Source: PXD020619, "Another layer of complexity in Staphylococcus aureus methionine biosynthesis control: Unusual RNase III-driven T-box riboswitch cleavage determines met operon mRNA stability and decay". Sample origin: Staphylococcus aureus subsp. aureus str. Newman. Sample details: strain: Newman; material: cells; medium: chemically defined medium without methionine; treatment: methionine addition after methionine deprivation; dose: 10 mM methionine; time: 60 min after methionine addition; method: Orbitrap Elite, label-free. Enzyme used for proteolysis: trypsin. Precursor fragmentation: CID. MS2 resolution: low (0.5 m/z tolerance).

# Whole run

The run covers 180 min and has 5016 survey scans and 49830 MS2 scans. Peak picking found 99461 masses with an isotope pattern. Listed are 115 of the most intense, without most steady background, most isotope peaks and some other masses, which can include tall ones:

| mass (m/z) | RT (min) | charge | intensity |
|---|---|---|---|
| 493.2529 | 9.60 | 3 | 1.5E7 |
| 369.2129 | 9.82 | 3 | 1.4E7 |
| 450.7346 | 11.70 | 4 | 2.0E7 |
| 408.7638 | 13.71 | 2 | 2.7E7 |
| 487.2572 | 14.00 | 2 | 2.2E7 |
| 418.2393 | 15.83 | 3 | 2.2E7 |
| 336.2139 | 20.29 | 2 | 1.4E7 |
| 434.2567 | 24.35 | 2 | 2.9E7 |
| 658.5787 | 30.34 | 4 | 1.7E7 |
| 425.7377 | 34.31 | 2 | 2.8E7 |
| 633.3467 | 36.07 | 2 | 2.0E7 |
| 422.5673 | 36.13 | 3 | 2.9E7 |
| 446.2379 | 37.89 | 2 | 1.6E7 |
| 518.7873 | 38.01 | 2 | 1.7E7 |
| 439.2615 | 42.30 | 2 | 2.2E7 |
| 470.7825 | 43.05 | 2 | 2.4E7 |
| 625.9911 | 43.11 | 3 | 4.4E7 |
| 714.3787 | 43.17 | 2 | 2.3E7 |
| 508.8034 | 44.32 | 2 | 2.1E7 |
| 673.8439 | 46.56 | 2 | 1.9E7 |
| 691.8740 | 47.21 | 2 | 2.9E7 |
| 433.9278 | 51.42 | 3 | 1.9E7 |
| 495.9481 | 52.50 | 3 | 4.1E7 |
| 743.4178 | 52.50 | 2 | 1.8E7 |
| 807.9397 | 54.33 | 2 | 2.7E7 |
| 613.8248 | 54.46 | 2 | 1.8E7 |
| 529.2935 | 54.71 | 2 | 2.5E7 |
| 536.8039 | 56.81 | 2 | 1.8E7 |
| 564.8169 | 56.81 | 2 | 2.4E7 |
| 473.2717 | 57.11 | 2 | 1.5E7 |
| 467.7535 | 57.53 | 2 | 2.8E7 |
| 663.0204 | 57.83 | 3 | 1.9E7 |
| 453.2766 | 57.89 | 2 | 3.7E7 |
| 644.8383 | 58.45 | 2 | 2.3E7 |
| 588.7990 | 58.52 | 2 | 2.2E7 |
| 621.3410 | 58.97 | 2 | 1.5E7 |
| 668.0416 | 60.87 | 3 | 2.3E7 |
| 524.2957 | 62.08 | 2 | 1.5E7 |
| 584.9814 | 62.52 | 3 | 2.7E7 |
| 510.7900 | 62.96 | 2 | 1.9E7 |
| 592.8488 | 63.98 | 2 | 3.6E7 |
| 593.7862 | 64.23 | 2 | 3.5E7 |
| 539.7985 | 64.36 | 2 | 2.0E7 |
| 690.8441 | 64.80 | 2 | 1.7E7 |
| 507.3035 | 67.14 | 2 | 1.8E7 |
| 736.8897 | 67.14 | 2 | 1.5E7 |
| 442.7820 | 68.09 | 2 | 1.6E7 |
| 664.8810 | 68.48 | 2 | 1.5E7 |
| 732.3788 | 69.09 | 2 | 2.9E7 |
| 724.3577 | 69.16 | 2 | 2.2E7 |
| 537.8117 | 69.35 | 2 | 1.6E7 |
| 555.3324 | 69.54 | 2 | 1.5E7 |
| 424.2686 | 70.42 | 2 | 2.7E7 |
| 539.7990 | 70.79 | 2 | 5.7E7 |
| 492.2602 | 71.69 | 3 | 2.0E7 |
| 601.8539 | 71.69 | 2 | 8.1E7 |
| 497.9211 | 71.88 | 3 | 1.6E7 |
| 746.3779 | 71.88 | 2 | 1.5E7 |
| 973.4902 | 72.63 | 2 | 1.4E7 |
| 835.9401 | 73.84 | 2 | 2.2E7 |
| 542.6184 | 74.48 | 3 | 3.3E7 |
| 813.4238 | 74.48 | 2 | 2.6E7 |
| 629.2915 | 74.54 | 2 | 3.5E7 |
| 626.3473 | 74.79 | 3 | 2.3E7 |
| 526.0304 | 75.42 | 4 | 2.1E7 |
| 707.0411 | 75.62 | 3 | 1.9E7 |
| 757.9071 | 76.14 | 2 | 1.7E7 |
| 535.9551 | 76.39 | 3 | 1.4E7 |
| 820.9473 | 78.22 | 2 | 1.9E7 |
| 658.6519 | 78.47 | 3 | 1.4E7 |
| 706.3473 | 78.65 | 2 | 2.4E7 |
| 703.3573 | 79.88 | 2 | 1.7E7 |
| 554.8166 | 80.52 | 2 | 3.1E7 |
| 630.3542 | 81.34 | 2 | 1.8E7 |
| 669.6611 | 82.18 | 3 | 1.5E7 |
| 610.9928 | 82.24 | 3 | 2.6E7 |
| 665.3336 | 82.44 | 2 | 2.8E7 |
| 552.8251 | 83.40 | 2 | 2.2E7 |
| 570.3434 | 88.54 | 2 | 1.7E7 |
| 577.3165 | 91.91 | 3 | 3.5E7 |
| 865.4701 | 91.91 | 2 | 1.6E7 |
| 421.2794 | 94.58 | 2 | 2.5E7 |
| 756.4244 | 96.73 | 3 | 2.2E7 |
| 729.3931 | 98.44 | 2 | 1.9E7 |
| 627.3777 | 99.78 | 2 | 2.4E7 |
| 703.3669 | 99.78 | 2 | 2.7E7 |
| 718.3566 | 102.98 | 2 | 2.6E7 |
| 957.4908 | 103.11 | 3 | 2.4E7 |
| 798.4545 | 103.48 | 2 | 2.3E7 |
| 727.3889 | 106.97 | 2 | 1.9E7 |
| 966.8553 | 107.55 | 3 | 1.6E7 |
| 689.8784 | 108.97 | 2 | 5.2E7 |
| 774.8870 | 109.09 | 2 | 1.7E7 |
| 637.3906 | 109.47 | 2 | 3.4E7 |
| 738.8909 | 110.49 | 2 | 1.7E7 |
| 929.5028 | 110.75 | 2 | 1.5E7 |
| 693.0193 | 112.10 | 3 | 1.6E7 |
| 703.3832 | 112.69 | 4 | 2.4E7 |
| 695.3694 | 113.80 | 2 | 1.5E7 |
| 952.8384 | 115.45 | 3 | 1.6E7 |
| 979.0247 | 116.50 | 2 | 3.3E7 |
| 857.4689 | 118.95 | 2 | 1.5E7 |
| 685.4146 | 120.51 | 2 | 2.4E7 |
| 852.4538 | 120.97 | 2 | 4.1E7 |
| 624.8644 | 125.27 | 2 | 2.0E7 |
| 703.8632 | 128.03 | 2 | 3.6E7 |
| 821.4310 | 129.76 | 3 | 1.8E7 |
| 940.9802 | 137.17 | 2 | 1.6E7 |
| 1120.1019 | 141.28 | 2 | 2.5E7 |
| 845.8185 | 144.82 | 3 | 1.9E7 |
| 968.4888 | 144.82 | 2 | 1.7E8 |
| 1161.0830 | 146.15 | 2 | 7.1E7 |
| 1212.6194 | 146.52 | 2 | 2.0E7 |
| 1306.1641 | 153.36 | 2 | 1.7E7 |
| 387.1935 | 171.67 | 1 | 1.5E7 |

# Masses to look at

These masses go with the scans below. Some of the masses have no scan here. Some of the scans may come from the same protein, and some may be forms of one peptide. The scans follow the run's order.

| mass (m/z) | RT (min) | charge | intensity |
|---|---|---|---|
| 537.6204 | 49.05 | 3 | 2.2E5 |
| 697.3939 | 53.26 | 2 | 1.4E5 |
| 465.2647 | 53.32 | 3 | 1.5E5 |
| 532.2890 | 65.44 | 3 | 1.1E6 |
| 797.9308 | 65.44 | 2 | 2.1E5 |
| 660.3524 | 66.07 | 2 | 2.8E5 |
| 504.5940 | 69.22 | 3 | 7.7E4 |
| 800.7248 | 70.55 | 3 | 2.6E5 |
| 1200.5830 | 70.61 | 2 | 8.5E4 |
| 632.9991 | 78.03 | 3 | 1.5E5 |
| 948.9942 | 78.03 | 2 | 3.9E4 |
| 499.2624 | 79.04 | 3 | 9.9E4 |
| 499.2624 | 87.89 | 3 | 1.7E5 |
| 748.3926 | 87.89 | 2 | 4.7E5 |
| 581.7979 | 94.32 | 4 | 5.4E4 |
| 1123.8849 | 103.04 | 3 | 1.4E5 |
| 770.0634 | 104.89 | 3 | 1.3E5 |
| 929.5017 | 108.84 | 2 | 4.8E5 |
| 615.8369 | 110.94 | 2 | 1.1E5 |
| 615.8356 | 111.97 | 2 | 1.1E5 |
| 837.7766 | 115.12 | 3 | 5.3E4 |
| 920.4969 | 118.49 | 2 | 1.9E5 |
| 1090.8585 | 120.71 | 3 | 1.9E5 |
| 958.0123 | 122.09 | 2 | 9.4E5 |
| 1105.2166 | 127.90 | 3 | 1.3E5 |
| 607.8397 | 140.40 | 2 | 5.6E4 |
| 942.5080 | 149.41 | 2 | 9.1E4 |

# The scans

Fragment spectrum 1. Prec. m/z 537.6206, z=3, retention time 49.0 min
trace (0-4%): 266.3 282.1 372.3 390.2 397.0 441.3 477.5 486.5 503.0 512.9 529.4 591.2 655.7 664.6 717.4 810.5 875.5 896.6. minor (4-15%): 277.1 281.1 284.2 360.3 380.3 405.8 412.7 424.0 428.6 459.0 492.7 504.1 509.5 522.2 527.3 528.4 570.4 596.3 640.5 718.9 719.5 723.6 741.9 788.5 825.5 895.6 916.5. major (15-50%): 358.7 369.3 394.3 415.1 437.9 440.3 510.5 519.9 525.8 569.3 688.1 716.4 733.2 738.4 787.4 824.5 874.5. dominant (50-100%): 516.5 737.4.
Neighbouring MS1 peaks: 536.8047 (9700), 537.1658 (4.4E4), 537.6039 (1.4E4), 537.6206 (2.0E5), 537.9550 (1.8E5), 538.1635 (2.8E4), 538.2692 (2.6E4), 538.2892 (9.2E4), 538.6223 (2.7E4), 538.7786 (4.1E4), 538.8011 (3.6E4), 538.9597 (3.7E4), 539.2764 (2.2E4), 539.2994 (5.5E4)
What it could be:
1. RVAIEM(+15.99)ASPLGWHK [99%]
Protein: Transketolase (tkt, P66962)
Identified fragments: [(284.2, "y2"), (358.7, "b6++"), (369.3, "y6++"), (394.3, "b7++"), (412.7, "y7++"), (437.9, "b8++"), (440.3, "b4"), (441.3, "b4 isotope"), (522.2, "y9++"), (527.3, "y4"), (569.3, "b5"), (570.4, "b5 isotope"), (640.5, "y5"), (716.4, "b6"), (717.4, "b6 isotope"), (733.2, "b13++"), (737.4, "y6"), (738.4, "y6 isotope"), (787.4, "b7"), (788.5, "b7 isotope"), (824.5, "y7"), (825.5, "y7 isotope"), (874.5, "b8"), (875.5, "b8 isotope"), (895.6, "y8"), (896.6, "y8 isotope")]

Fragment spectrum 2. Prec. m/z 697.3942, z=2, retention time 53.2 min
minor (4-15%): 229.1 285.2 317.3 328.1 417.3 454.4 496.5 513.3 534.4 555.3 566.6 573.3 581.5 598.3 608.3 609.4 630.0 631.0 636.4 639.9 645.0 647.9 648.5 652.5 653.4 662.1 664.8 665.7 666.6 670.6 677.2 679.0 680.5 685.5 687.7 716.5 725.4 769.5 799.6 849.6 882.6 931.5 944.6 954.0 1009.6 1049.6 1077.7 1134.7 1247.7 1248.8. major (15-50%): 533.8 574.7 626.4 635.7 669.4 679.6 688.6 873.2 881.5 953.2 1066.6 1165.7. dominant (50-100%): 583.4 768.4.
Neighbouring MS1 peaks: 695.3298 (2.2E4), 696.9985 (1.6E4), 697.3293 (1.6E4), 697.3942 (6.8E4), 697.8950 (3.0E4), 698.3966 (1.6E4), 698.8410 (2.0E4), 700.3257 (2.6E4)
What it could be:
1. VEVGQIVNTHGIK [99%]
Protein: Ribosome maturation factor RimM (rimM, A6QGD9)
Identified fragments: [(229.1, "b2"), (317.3, "y3"), (454.4, "y4"), (513.3, "b5"), (533.8, "y10++"), (555.3, "y5"), (583.4, "y11++"), (608.3, "b6-H2O"), (626.4, "b6"), (647.9, "y12++"), (652.5, "y6-NH3"), (669.4, "y6"), (688.6, "prec-H2O++"), (725.4, "b7"), (768.4, "y7"), (769.5, "y7 isotope"), (881.5, "y8"), (882.6, "y8 isotope"), (1009.6, "y9"), (1066.6, "y10"), (1077.7, "b10"), (1134.7, "b11"), (1165.7, "y11"), (1247.7, "b12"), (1248.8, "b12 isotope")]

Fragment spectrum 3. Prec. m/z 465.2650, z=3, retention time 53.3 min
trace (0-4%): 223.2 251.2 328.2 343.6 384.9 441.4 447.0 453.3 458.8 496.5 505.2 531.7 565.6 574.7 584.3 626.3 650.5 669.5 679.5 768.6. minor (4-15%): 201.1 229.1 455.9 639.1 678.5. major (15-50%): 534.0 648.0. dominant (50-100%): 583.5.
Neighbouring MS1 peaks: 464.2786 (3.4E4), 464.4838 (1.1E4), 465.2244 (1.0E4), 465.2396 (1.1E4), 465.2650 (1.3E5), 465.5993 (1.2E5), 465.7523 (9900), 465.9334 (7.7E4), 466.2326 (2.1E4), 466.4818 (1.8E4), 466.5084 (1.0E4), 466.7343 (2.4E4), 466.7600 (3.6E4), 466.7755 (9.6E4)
Same neutral mass as scan 2, at another charge and at about the same time. Shared peaks include scan 2's b2, y6, y10++, y11++ and y12++.
What it could be:
1. VEVGQIVNTHGIK [99%]
Protein: Ribosome maturation factor RimM (rimM, A6QGD9)
Identified fragments: [(201.1, "a2"), (229.1, "b2"), (534.0, "y10++"), (583.5, "y11++"), (639.1, "y12-H2O++"), (648.0, "y12++"), (669.5, "y6")]

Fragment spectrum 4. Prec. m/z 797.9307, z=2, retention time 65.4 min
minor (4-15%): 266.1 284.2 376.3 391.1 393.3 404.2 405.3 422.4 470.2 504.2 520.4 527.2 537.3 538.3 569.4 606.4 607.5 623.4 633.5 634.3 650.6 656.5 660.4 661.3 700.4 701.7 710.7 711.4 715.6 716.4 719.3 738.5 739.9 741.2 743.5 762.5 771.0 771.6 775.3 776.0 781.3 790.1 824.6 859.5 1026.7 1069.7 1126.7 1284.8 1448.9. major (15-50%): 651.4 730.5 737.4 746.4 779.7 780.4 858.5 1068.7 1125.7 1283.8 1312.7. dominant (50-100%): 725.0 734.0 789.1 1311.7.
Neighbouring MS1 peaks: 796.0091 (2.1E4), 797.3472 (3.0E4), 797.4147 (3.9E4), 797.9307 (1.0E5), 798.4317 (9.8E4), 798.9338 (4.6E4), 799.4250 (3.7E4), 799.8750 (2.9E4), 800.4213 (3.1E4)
Compared with scan 1, the neutral mass is about 15.99 Da lighter. Shared peaks include scan 1's b5, y2, y4, y6 and y7. Moved by the same mass, divided by the ion's charge: scan 1's b6 to 700.4, b7 to 771.6, b8 to 858.5, b13++ to 725.0.
What it could be:
1. RVAIEMASPLGWHK [99%]
Protein: Transketolase (tkt, P66962)
Identified fragments: [(266.1, "y2-H2O"), (284.2, "y2"), (422.4, "b4-H2O"), (470.2, "y3"), (527.2, "y4"), (569.4, "b5"), (623.4, "y5-NH3"), (700.4, "b6"), (725.0, "b13++"), (737.4, "y6"), (738.5, "y6 isotope"), (743.5, "a7"), (771.6, "b7"), (789.1, "prec-H2O++"), (824.6, "y7"), (858.5, "b8"), (859.5, "b8 isotope"), (1026.7, "y9"), (1068.7, "b10"), (1069.7, "b10 isotope"), (1125.7, "b11"), (1126.7, "b11 isotope"), (1311.7, "b12"), (1312.7, "b12 isotope"), (1448.9, "b13")]

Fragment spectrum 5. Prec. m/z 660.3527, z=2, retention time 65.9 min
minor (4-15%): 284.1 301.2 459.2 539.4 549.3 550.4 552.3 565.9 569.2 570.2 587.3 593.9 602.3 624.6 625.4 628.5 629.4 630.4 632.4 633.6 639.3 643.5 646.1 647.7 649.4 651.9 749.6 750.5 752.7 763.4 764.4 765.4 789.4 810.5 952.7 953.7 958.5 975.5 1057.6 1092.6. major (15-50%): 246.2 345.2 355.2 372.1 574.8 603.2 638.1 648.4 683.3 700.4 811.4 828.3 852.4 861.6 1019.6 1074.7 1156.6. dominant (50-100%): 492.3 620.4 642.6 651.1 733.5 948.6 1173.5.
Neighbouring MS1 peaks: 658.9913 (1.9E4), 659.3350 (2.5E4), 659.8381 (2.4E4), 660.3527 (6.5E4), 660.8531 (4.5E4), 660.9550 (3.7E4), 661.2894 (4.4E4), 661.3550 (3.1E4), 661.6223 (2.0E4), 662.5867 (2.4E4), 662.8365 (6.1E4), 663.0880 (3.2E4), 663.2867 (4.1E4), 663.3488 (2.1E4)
What it could be:
1. GNEASQLQFVVK [99%]
Protein: Immunodominant staphylococcal antigen B (isaB, Q9LAB5)
Identified fragments: [(246.2, "y2"), (284.1, "b3-NH3"), (301.2, "b3"), (345.2, "y3"), (355.2, "b4-NH3"), (372.1, "b4"), (459.2, "b5"), (492.3, "y4"), (569.2, "b6-H2O"), (570.2, "b6-NH3"), (574.8, "y10++"), (587.3, "b6"), (602.3, "y5-H2O"), (620.4, "y5"), (651.1, "prec-H2O++"), (683.3, "b7-NH3"), (700.4, "b7"), (733.5, "y6"), (810.5, "b8-H2O"), (811.4, "b8-NH3"), (828.3, "b8"), (861.6, "y7"), (948.6, "y8"), (958.5, "b9-NH3"), (975.5, "b9"), (1019.6, "y9"), (1074.7, "b10"), (1156.6, "b11-NH3"), (1173.5, "b11")]

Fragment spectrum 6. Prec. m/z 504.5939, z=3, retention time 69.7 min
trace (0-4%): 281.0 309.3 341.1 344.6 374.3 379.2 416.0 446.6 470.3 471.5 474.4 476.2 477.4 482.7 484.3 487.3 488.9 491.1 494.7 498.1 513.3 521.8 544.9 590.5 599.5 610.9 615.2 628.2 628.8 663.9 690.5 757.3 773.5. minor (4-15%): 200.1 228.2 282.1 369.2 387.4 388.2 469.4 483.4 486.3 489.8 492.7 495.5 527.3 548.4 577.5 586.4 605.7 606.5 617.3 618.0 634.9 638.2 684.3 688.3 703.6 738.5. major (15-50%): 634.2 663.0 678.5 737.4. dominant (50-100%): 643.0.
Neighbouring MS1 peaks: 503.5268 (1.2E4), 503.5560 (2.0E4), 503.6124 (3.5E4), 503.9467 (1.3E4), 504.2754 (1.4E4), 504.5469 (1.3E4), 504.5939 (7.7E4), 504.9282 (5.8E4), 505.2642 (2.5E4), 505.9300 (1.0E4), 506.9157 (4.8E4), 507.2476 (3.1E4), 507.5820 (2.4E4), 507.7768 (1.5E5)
Relative to scan 1, the neutral mass is about 99.08 Da lighter. Shared peaks include that scan's y4 and y6. Moved by the same mass: scan 1's b4 to 341.1 (b3 here), b6 to 617.3 (b5 here), b7 to 688.3 (b6 here).
What it could be:
1. (+57.02)-VAIEM(+15.99)ASPLGWHK [85%]
Protein: Transketolase (tkt, P66962)
Identified fragments: [(200.1, "a2"), (228.2, "b2"), (341.1, "b3"), (527.3, "y4"), (586.4, "y10++"), (617.3, "b5"), (643.0, "y11++"), (678.5, "y12++"), (688.3, "b6"), (737.4, "y6"), (738.5, "y6 isotope")]

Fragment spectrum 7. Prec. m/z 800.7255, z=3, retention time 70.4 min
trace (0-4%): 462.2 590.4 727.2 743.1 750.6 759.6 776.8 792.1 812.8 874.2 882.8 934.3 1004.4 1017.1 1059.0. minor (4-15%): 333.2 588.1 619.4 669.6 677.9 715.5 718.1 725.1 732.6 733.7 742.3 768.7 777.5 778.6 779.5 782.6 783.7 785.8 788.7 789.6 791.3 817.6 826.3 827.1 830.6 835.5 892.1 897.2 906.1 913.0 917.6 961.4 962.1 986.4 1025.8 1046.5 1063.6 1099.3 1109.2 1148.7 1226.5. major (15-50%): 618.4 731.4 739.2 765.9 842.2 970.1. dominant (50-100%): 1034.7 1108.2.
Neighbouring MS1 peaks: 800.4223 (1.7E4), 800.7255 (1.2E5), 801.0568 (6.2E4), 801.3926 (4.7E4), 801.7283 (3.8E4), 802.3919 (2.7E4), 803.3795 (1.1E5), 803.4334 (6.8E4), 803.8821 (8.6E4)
What it could be:
1. NAFEQQSEEYKESVIPSSVTK [99%]
Protein: Transketolase (tkt, P66962)
Identified fragments: [(333.2, "b3"), (462.2, "b4"), (588.1, "y11++"), (590.4, "b5"), (618.4, "y6"), (619.4, "y6 isotope"), (669.6, "y12++"), (677.9, "b11++"), (731.4, "y7"), (732.6, "y7 isotope"), (739.2, "y19+++"), (742.3, "b12++"), (785.8, "b13++"), (830.6, "y8"), (835.5, "b14++"), (842.2, "y15++"), (892.1, "b15++"), (906.1, "y16++"), (917.6, "y9"), (934.3, "b8"), (970.1, "y17++"), (1034.7, "y18++"), (1046.5, "y10"), (1063.6, "b9"), (1108.2, "y19++"), (1226.5, "b10")]

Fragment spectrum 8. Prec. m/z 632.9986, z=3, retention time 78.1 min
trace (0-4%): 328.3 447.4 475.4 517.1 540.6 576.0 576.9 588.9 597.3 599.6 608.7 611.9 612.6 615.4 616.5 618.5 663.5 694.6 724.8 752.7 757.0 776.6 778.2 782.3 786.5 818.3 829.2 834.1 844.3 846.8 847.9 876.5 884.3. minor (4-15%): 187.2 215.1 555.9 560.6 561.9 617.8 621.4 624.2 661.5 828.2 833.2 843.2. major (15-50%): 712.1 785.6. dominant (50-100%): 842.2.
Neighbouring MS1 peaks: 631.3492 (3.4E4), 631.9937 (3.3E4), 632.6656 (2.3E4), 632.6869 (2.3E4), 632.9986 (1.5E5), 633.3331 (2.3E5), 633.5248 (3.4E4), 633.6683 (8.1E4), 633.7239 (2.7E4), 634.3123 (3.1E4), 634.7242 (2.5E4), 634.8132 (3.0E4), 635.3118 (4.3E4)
What it could be:
1. TILFTSDSRPNLSGNFK [99%]
Protein: CDP-glycerol glycerophosphotransferase family protein (NWMN_0187, A0A0H3KA93)
Identified fragments: [(187.2, "a2"), (215.1, "b2"), (328.3, "b3"), (555.9, "y15-H2O+++ or y15-NH3+++"), (560.6, "y10++"), (617.8, "y11++"), (661.5, "y12++"), (712.1, "y13++"), (778.2, "b7"), (785.6, "y14++"), (842.2, "y15++")]

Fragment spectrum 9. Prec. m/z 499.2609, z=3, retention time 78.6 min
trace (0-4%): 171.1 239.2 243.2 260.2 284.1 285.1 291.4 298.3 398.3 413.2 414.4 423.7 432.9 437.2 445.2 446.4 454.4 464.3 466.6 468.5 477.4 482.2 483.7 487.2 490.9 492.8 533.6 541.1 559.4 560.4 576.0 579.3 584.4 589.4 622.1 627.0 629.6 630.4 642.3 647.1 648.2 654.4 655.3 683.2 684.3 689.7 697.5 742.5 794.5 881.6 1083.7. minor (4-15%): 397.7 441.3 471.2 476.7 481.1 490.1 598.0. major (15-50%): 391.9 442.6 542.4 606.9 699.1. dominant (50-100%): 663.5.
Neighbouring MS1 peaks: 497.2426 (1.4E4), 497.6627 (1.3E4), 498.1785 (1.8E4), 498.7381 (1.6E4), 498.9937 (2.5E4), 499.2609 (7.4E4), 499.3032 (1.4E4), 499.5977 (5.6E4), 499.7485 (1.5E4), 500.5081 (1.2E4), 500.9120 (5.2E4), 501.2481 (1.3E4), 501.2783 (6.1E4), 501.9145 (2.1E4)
What it could be:
1. VAIEMASPLGWH(+57.02)K [65%]
2. VAIEMASPLGWHK(+57.02) [5%]
Protein: Transketolase (tkt, P66962), if the peptide is right
Identified fragments for the leading candidate: [(171.1, "b2"), (397.7, "y6++"), (413.2, "b4"), (441.3, "y7++"), (442.6, "y11+++"), (476.7, "y8++ or b10-H2O++"), (542.4, "y9++"), (584.4, "y4"), (598.0, "y10-H2O++"), (606.9, "y10++"), (663.5, "y11++"), (699.1, "y12++"), (794.5, "y6")]

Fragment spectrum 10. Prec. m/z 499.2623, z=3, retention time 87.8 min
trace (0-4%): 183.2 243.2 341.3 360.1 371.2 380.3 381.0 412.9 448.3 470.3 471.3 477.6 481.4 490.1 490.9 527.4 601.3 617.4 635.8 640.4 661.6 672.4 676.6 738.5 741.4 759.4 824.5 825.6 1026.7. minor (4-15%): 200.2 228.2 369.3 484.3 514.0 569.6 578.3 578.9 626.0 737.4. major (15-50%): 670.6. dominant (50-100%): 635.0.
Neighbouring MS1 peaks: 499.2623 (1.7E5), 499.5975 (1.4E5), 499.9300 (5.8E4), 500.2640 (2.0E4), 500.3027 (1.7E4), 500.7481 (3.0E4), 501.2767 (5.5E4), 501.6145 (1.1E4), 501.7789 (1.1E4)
Compared with scan 6, the neutral mass is about 15.99 Da lighter. Recurring here: scan 6's b2, b3, y4 and y6. Moved by the same mass, divided by the ion's charge: scan 6's b5 to 601.3, b6 to 672.4, y10++ to 578.3, y11++ to 635.0, y12++ to 670.6.
What it could be:
1. (+57.02)-VAIEMASPLGWHK [85%]
Protein: Transketolase (tkt, P66962)
Identified fragments: [(200.2, "a2"), (228.2, "b2"), (341.3, "b3"), (369.3, "y6++"), (412.9, "y7++"), (527.4, "y4"), (569.6, "y10-H2O++"), (578.3, "y10++"), (601.3, "b5"), (626.0, "y11-H2O++"), (635.0, "y11++"), (670.6, "y12++"), (672.4, "b6"), (737.4, "y6"), (738.5, "y6 isotope")]

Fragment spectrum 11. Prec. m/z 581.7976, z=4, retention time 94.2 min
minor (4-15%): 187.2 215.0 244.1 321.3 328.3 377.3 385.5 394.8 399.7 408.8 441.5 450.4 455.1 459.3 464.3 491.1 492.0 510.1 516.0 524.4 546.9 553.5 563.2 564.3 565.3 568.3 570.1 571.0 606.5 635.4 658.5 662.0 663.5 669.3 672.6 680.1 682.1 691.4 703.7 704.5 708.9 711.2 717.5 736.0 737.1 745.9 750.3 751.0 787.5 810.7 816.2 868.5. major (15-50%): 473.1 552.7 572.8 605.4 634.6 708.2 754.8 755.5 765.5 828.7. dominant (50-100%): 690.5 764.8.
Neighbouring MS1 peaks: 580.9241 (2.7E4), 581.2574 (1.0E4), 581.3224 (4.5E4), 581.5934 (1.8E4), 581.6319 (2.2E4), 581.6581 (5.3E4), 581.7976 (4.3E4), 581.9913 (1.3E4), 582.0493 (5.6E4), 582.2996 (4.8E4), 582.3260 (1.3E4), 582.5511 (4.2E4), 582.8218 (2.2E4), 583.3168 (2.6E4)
What it could be:
1. GLHM(+15.99)LTFEGINNINDIEHLK [99%]
Protein: Ribosome maturation factor RimM (rimM, A6QGD9)
Identified fragments: [(408.8, "b7++"), (473.1, "b8++"), (552.7, "y14+++"), (568.3, "b5"), (605.4, "y10++"), (662.0, "y11++"), (663.5, "b12-H2O++"), (669.3, "b6"), (672.6, "b12++"), (690.5, "y12++"), (745.9, "y13-H2O++"), (754.8, "y13++"), (828.7, "y14++"), (868.5, "y7")]

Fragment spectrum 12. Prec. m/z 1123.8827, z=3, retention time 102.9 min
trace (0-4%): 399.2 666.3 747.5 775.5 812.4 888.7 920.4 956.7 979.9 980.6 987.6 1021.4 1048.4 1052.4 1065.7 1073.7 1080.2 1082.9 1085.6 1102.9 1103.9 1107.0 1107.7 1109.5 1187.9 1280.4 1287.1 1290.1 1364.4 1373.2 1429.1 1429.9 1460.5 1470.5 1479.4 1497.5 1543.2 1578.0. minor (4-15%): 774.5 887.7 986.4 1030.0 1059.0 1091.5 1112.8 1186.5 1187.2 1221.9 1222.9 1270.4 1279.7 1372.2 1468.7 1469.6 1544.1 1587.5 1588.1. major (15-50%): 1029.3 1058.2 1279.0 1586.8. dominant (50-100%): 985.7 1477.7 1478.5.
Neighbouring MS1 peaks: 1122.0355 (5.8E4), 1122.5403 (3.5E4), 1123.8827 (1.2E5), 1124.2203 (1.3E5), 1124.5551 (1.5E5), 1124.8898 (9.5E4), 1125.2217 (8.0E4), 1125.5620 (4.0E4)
What it could be:
1. VVSMPNWNAFEQQSEEYKESVIPSSVTKR [99%]
Protein: Transketolase (tkt, P66962)
Identified fragments: [(399.2, "b4-H2O"), (747.5, "y13++"), (774.5, "y7"), (775.5, "y7 isotope"), (887.7, "y8"), (888.7, "y8 isotope"), (1029.3, "y26+++"), (1058.2, "y27+++"), (1073.7, "y10"), (1112.8, "y19++"), (1186.5, "y20++"), (1221.9, "y21++"), (1279.0, "y22++"), (1477.7, "y25++")]

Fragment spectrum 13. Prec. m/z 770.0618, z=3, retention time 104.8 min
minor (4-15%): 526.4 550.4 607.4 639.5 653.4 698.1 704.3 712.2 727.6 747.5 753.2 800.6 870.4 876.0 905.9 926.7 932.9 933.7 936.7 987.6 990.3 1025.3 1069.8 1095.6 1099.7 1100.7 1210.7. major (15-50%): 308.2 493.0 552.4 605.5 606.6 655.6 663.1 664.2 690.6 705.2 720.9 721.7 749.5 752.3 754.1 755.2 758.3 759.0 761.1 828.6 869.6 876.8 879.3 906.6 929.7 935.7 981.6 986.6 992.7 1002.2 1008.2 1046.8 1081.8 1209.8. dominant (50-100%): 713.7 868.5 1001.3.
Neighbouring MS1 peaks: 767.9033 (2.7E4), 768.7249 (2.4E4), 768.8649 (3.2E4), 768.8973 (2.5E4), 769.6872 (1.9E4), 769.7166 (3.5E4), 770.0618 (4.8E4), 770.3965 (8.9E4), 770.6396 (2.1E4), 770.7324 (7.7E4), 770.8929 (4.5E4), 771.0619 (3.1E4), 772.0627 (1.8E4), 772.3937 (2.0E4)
Against scan 11, the neutral mass is about 16.00 Da lighter. The peaks in common include scan 11's y7, y10++, y12++ and y14++. Moved by the same mass, divided by the ion's charge: scan 11's b5 to 552.4, b6 to 653.4, b12++ to 664.2.
What it could be:
1. GLHMLTFEGINNINDIEHLK [99%]
Protein: Ribosome maturation factor RimM (rimM, A6QGD9)
Identified fragments: [(308.2, "b3"), (526.4, "y4"), (550.4, "b10++"), (552.4, "b5"), (605.5, "y10++"), (639.5, "y5"), (653.4, "b6"), (664.2, "b12++"), (690.6, "y12++"), (713.7, "y18+++"), (720.9, "b13++"), (754.1, "y6"), (800.6, "b7"), (828.6, "y14++"), (868.5, "y7"), (869.6, "y7 isotope"), (879.3, "y15++"), (935.7, "y16++"), (981.6, "y8"), (986.6, "b9"), (987.6, "b9 isotope"), (1001.3, "y17++"), (1025.3, "b18++"), (1069.8, "y18++"), (1081.8, "b19++"), (1095.6, "y9"), (1099.7, "b10"), (1100.7, "b10 isotope"), (1209.8, "y10"), (1210.7, "y10 isotope")]

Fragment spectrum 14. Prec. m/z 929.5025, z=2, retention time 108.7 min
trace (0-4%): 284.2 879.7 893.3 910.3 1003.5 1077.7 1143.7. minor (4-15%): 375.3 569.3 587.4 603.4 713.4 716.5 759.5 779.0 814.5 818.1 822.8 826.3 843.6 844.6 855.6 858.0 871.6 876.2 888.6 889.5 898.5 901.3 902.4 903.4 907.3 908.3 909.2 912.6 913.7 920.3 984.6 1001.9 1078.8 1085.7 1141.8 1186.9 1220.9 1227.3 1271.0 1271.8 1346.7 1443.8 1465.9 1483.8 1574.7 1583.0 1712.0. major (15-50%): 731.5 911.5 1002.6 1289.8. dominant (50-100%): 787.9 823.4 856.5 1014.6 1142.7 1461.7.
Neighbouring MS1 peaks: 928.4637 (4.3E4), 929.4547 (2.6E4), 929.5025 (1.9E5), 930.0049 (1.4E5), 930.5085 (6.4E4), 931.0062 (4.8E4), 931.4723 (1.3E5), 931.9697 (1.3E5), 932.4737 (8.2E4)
What it could be:
1. VIAIDGFGASAPGDLVVEK [99%]
Protein: Transketolase (tkt, P66962)
Identified fragments: [(284.2, "b3"), (375.3, "y3"), (569.3, "b6"), (587.4, "y5"), (716.5, "b7"), (731.5, "y15++"), (759.5, "y7"), (787.9, "y16++"), (814.5, "y17-H2O++"), (823.4, "y17++"), (844.6, "b9"), (856.5, "y8"), (913.7, "b10-H2O"), (920.3, "prec-H2O++"), (984.6, "b11-H2O"), (1002.6, "b11"), (1003.5, "b11 isotope"), (1014.6, "y10"), (1085.7, "y11"), (1142.7, "y12"), (1143.7, "y12 isotope"), (1289.8, "y13"), (1346.7, "y14"), (1443.8, "y15-H2O"), (1461.7, "y15"), (1465.9, "b16-H2O"), (1483.8, "b16"), (1574.7, "y16"), (1583.0, "b17"), (1712.0, "b18")]

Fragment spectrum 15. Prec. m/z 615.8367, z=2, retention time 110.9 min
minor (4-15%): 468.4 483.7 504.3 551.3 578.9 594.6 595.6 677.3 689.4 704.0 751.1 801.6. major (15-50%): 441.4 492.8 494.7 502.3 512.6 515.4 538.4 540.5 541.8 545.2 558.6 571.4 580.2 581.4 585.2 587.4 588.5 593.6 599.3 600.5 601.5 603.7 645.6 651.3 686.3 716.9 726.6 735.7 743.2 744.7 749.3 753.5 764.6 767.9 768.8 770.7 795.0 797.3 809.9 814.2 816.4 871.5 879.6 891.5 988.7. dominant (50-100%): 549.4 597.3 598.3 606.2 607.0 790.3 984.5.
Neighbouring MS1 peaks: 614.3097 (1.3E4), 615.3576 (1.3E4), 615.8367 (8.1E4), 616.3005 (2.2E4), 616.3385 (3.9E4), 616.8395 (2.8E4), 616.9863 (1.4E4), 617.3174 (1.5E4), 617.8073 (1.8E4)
What it could be:
1. IIITPM(+15.99)EGLLD [99%]
Protein: Ribosome maturation factor RimM (rimM, A6QGD9)
Identified fragments: [(441.4, "b4"), (538.4, "b5"), (607.0, "prec-H2O++"), (790.3, "y7"), (871.5, "b8"), (891.5, "y8"), (984.5, "b9")]

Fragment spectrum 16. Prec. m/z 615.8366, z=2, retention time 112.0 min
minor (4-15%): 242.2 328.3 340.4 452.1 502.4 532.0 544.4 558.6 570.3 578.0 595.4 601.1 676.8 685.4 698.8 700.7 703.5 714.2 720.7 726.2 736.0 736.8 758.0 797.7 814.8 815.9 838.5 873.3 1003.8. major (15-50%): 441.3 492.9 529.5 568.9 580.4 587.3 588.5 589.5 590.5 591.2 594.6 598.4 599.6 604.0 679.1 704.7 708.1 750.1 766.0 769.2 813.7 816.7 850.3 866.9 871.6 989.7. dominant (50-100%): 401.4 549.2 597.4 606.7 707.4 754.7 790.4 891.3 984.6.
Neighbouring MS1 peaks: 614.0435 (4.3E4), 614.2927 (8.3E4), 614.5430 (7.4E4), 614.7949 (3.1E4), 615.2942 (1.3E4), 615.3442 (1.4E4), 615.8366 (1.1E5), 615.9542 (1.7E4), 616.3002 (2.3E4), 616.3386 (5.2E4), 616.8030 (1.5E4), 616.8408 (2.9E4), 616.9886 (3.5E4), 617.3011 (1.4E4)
Same precursor as scan 15. Recurring here: scan 15's b4, b8, b9, y7 and y8.
What it could be:
1. IIITPM(+15.99)EGLLD [99%]
Protein: Ribosome maturation factor RimM (rimM, A6QGD9)
Identified fragments: [(340.4, "b3"), (441.3, "b4"), (606.7, "prec-H2O++"), (685.4, "b6"), (790.4, "y7"), (871.6, "b8"), (891.3, "y8"), (984.6, "b9")]

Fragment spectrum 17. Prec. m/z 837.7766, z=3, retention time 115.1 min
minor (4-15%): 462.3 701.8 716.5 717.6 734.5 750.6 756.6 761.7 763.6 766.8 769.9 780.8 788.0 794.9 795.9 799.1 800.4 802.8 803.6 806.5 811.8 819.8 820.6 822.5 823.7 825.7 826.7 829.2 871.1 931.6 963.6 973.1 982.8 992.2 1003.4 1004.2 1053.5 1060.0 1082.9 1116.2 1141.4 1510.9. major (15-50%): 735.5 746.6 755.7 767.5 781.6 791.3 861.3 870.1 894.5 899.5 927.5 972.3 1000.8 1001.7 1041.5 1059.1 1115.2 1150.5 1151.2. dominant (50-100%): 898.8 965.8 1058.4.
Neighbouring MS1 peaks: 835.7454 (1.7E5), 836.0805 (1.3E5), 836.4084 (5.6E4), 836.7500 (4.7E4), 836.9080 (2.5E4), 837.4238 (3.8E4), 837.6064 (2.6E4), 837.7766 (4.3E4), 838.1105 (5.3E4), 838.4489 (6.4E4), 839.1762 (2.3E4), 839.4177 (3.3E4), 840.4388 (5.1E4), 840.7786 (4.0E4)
What it could be:
1. VIAIDGFGASAPGDLVVEK(+57.02)YGFTK [25%]
2. VIAIDGFGASAPGD(+57.02)LVVEKYGFTK [5%]
Protein: Transketolase (tkt, P66962), if the peptide is right
Identified fragments for the leading candidate: [(716.5, "b7"), (717.6, "b7 isotope"), (746.6, "y13-H2O++"), (755.7, "y13++"), (791.3, "y14++"), (800.4, "y6"), (870.1, "y16++"), (898.8, "y17++"), (931.6, "b10"), (972.3, "y18++"), (1000.8, "y19++"), (1058.4, "y20++"), (1059.1, "b21++"), (1150.5, "y22++")]

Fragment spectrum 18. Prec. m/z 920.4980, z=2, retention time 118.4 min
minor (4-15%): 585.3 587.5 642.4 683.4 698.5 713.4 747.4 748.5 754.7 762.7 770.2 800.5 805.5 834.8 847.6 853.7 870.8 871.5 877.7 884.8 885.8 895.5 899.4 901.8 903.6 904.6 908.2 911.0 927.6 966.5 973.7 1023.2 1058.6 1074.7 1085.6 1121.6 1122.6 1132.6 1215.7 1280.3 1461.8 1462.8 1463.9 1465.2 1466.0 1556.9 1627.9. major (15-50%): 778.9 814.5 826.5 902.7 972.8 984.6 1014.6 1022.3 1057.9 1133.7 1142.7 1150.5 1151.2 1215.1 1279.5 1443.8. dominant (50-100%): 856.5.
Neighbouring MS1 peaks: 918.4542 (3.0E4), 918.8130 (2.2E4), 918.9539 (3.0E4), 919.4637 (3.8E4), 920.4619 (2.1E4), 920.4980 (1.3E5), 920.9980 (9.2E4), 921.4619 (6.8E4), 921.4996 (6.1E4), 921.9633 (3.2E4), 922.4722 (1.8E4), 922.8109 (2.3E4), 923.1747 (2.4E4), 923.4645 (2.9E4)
Compared with scan 14, the neutral mass is about 18.01 Da lighter. Recurring here: that scan's y5, y8, y10, y11 and y12. Moved by the same mass: scan 14's b7 to 698.5, b9 to 826.5, b11 to 984.6, y15 to 1443.8, y16 to 1556.9.
What it could be:
1. VIAID(-18.01)GFGASAPGDLVVEK [85%]
Protein: Transketolase (tkt, P66962)
Identified fragments: [(587.5, "y5"), (698.5, "b7"), (770.2, "y16-H2O++"), (805.5, "y17-H2O++"), (814.5, "y17++"), (826.5, "b9"), (856.5, "y8"), (895.5, "b10-H2O"), (927.6, "y9"), (984.6, "b11"), (1014.6, "y10"), (1085.6, "y11"), (1142.7, "y12"), (1443.8, "y15"), (1556.9, "y16"), (1627.9, "y17")]

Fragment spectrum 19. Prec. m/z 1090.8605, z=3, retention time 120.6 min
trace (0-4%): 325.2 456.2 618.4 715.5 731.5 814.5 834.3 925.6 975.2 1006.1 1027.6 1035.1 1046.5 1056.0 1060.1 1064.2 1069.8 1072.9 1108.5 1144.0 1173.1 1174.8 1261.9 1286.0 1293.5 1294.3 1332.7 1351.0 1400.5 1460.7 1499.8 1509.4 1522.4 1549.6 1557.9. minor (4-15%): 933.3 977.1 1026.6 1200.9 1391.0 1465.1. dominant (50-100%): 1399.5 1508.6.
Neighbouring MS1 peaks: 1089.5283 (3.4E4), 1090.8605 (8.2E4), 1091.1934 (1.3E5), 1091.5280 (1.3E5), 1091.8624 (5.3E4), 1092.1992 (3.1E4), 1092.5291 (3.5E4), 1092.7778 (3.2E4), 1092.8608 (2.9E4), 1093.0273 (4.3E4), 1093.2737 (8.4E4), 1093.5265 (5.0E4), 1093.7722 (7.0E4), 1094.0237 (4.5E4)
What it could be:
1. (+57.02)-VVSMPNWNAFEQQSEEYKESVIPSSVTK [85%]
Protein: Transketolase (tkt, P66962)
Identified fragments: [(456.2, "b4-H2O"), (618.4, "y6"), (933.3, "y24+++"), (977.1, "y25+++"), (1006.1, "y26+++"), (1108.5, "y19++"), (1144.0, "y20++"), (1200.9, "y21++"), (1261.9, "b21-H2O++"), (1351.0, "y23++"), (1399.5, "y24++"), (1465.1, "y25++"), (1508.6, "y26++")]

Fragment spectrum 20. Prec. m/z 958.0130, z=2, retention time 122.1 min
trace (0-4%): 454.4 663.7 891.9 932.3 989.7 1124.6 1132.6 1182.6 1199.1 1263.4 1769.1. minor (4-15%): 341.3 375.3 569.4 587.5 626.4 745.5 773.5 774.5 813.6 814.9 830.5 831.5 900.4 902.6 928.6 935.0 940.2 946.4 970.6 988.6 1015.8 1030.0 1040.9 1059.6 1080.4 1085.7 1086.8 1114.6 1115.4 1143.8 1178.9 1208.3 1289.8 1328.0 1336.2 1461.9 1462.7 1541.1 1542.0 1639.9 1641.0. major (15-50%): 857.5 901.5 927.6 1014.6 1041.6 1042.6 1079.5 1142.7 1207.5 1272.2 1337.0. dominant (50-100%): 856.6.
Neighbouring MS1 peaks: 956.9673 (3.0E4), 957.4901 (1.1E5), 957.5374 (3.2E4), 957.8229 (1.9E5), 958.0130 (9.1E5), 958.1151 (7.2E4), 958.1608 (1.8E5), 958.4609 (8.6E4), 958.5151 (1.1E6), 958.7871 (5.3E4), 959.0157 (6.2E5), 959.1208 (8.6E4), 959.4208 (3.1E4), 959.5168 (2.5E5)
Compared with scan 14, the neutral mass is about 57.02 Da heavier. Recurring here: that scan's y3, y5, y8, y10, y11, y12, y13 and y15. Shifted by that mass: that scan's b3 to 341.3, b6 to 626.4, b7 to 773.5, b9 to 901.5, b11 to 1059.6.
What it could be:
1. (+57.02)-VIAIDGFGASAPGDLVVEK [75%]
Protein: Transketolase (tkt, P66962), if the peptide is right
Identified fragments: [(341.3, "b3"), (375.3, "y3"), (454.4, "b4"), (587.5, "y5"), (626.4, "b6"), (745.5, "a7"), (773.5, "b7"), (774.5, "b7 isotope"), (830.5, "b8"), (831.5, "b8 isotope"), (856.6, "y8"), (857.5, "y8 isotope"), (901.5, "b9"), (902.6, "b9 isotope"), (927.6, "y9"), (928.6, "y9 isotope"), (970.6, "b10-H2O"), (988.6, "b10"), (989.7, "b10 isotope"), (1014.6, "y10"), (1015.8, "y10 isotope"), (1041.6, "b11-H2O"), (1042.6, "b11-H2O isotope"), (1059.6, "b11"), (1085.7, "y11"), (1086.8, "y11 isotope"), (1124.6, "y12-H2O"), (1142.7, "y12"), (1143.8, "y12 isotope"), (1289.8, "y13"), (1461.9, "y15"), (1462.7, "y15 isotope"), (1639.9, "b17"), (1769.1, "b18")]

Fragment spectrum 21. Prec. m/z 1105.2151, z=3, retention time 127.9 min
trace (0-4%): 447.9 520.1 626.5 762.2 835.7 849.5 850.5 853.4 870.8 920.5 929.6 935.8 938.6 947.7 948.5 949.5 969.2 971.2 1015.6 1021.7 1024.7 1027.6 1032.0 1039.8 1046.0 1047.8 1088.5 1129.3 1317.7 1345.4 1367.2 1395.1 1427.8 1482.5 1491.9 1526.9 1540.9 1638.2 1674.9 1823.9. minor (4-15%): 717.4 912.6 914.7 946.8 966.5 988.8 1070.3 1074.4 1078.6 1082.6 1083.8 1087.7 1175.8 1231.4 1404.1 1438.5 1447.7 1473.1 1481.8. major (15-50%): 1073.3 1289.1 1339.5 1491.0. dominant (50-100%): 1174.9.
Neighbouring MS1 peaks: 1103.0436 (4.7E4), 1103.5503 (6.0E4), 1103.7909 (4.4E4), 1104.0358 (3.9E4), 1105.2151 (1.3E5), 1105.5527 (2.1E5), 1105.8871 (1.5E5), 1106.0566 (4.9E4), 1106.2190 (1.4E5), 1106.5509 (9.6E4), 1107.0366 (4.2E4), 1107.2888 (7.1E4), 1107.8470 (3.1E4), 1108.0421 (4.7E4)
What it could be:
1. AYVSSETDIPFYAEAFGIREENVVPTGVPR [90%]
Protein: CDP-glycerol glycerophosphotransferase family protein (NWMN_0187, A0A0H3KA93)
Identified fragments: [(626.5, "y6"), (835.7, "y15++"), (853.4, "b8"), (920.5, "y9-H2O"), (938.6, "y9"), (966.5, "b9"), (971.2, "y18++"), (1174.9, "y21++"), (1231.4, "y22++"), (1289.1, "y23++"), (1339.5, "y24++"), (1404.1, "y25++"), (1491.0, "y27++")]

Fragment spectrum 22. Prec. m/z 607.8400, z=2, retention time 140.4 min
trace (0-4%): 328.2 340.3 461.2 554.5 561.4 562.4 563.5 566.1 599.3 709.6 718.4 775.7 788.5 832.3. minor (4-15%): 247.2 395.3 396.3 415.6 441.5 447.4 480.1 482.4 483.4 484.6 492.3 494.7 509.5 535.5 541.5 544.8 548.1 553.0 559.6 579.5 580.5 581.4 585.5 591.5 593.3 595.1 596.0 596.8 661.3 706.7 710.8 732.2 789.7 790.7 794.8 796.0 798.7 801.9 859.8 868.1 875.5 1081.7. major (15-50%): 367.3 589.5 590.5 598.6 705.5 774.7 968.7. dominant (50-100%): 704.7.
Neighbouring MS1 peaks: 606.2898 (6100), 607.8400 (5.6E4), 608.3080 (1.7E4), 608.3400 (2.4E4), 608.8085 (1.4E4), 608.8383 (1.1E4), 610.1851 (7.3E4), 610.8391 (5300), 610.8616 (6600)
Relative to scan 16, the neutral mass is about 15.99 Da lighter. Shared peaks include that scan's b4. Shifted by that mass: that scan's b9 to 968.7, y7 to 774.7, y8 to 875.5.
What it could be:
1. IIITPMEGLLD [90%]
Protein: Ribosome maturation factor RimM (rimM, A6QGD9)
Identified fragments: [(247.2, "y2"), (441.5, "b4"), (774.7, "y7"), (775.7, "y7 isotope"), (798.7, "b7"), (875.5, "y8"), (968.7, "b9"), (1081.7, "b10")]

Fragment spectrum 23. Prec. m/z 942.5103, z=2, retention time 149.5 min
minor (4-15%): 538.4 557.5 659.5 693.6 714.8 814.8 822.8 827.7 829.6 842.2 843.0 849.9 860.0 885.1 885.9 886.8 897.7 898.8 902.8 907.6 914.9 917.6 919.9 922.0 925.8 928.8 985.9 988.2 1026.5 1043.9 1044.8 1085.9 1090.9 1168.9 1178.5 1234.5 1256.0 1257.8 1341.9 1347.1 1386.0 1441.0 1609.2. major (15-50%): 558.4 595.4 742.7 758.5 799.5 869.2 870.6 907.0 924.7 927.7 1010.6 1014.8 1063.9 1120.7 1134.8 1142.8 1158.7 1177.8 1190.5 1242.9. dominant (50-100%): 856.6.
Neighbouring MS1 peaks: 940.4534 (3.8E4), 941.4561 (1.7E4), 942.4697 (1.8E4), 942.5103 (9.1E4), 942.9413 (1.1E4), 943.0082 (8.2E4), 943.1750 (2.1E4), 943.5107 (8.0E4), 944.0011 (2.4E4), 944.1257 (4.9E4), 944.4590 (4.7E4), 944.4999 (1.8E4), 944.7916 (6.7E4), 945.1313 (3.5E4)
What it could be:
1. (+26.02)-VIAIDGFGASAPGDLVVEK [40%]
Protein: Transketolase (tkt, P66962), if the peptide is right
Identified fragments: [(538.4, "b5"), (595.4, "b6"), (742.7, "b7"), (799.5, "b8"), (856.6, "y8"), (870.6, "b9"), (927.7, "y9"), (928.8, "y9 isotope"), (1010.6, "b11-H2O"), (1014.8, "y10"), (1085.9, "y11"), (1142.8, "y12")]

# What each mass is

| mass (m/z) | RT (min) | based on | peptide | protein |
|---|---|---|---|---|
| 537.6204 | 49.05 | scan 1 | RVAIEM(+15.99)ASPLGWHK | tkt |
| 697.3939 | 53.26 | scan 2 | VEVGQIVNTHGIK | rimM |
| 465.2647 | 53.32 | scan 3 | VEVGQIVNTHGIK | rimM |
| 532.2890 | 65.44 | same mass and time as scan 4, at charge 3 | RVAIEMASPLGWHK | tkt |
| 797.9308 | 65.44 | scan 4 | RVAIEMASPLGWHK | tkt |
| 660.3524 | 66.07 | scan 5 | GNEASQLQFVVK | isaB |
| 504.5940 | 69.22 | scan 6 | (+57.02)-VAIEM(+15.99)ASPLGWHK | tkt |
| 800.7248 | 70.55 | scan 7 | NAFEQQSEEYKESVIPSSVTK | tkt |
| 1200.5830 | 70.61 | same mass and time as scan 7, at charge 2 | NAFEQQSEEYKESVIPSSVTK | tkt |
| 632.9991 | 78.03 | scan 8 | TILFTSDSRPNLSGNFK | CDP-glycerol glycerophosphotransferase family protein (A0A0H3KA93) |
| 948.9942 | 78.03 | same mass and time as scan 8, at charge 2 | TILFTSDSRPNLSGNFK | CDP-glycerol glycerophosphotransferase family protein (A0A0H3KA93) |
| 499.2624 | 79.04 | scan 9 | VAIEMASPLGWH(+57.02)K (uncertain) | tkt, if the peptide is right |
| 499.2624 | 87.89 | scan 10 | (+57.02)-VAIEMASPLGWHK | tkt |
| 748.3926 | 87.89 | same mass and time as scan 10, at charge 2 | (+57.02)-VAIEMASPLGWHK | tkt |
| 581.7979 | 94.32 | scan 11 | GLHM(+15.99)LTFEGINNINDIEHLK | rimM |
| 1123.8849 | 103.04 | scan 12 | VVSMPNWNAFEQQSEEYKESVIPSSVTKR | tkt |
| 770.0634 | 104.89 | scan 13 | GLHMLTFEGINNINDIEHLK | rimM |
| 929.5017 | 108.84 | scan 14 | VIAIDGFGASAPGDLVVEK | tkt |
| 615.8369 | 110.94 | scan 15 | IIITPM(+15.99)EGLLD | rimM |
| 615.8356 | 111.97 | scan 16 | IIITPM(+15.99)EGLLD | rimM |
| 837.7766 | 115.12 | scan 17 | VIAIDGFGASAPGDLVVEK(+57.02)YGFTK (only a guess) | tkt, if the peptide is right |
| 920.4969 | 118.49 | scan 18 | VIAID(-18.01)GFGASAPGDLVVEK | tkt |
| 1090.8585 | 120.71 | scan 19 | (+57.02)-VVSMPNWNAFEQQSEEYKESVIPSSVTK | tkt |
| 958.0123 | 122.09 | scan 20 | (+57.02)-VIAIDGFGASAPGDLVVEK (uncertain) | tkt, if the peptide is right |
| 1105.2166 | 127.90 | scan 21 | AYVSSETDIPFYAEAFGIREENVVPTGVPR | CDP-glycerol glycerophosphotransferase family protein (A0A0H3KA93) |
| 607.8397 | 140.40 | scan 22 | IIITPMEGLLD | rimM |
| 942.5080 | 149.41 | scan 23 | (+26.02)-VIAIDGFGASAPGDLVVEK (only a guess) | tkt, if the peptide is right |

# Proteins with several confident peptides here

- Scans 1, 4, 6, 7, 10, 12, 14, 18 and 19: 6 peptides of Transketolase (tkt, P66962). These scans cover residues 580-621 and 629-647 of its 662 residues. Scans 9, 17, 20 and 23 may belong here too.
- Scans 2, 3, 11, 13, 15, 16 and 22: 3 peptides of Ribosome maturation factor RimM (rimM, A6QGD9). These scans cover residues 3-15, 58-77 and 157-167 of its 167 residues.
- Scans 8 and 21: 2 peptides of CDP-glycerol glycerophosphotransferase family protein (NWMN_0187, A0A0H3KA93). These scans cover residues 214-230 and 334-363 of its 564 residues.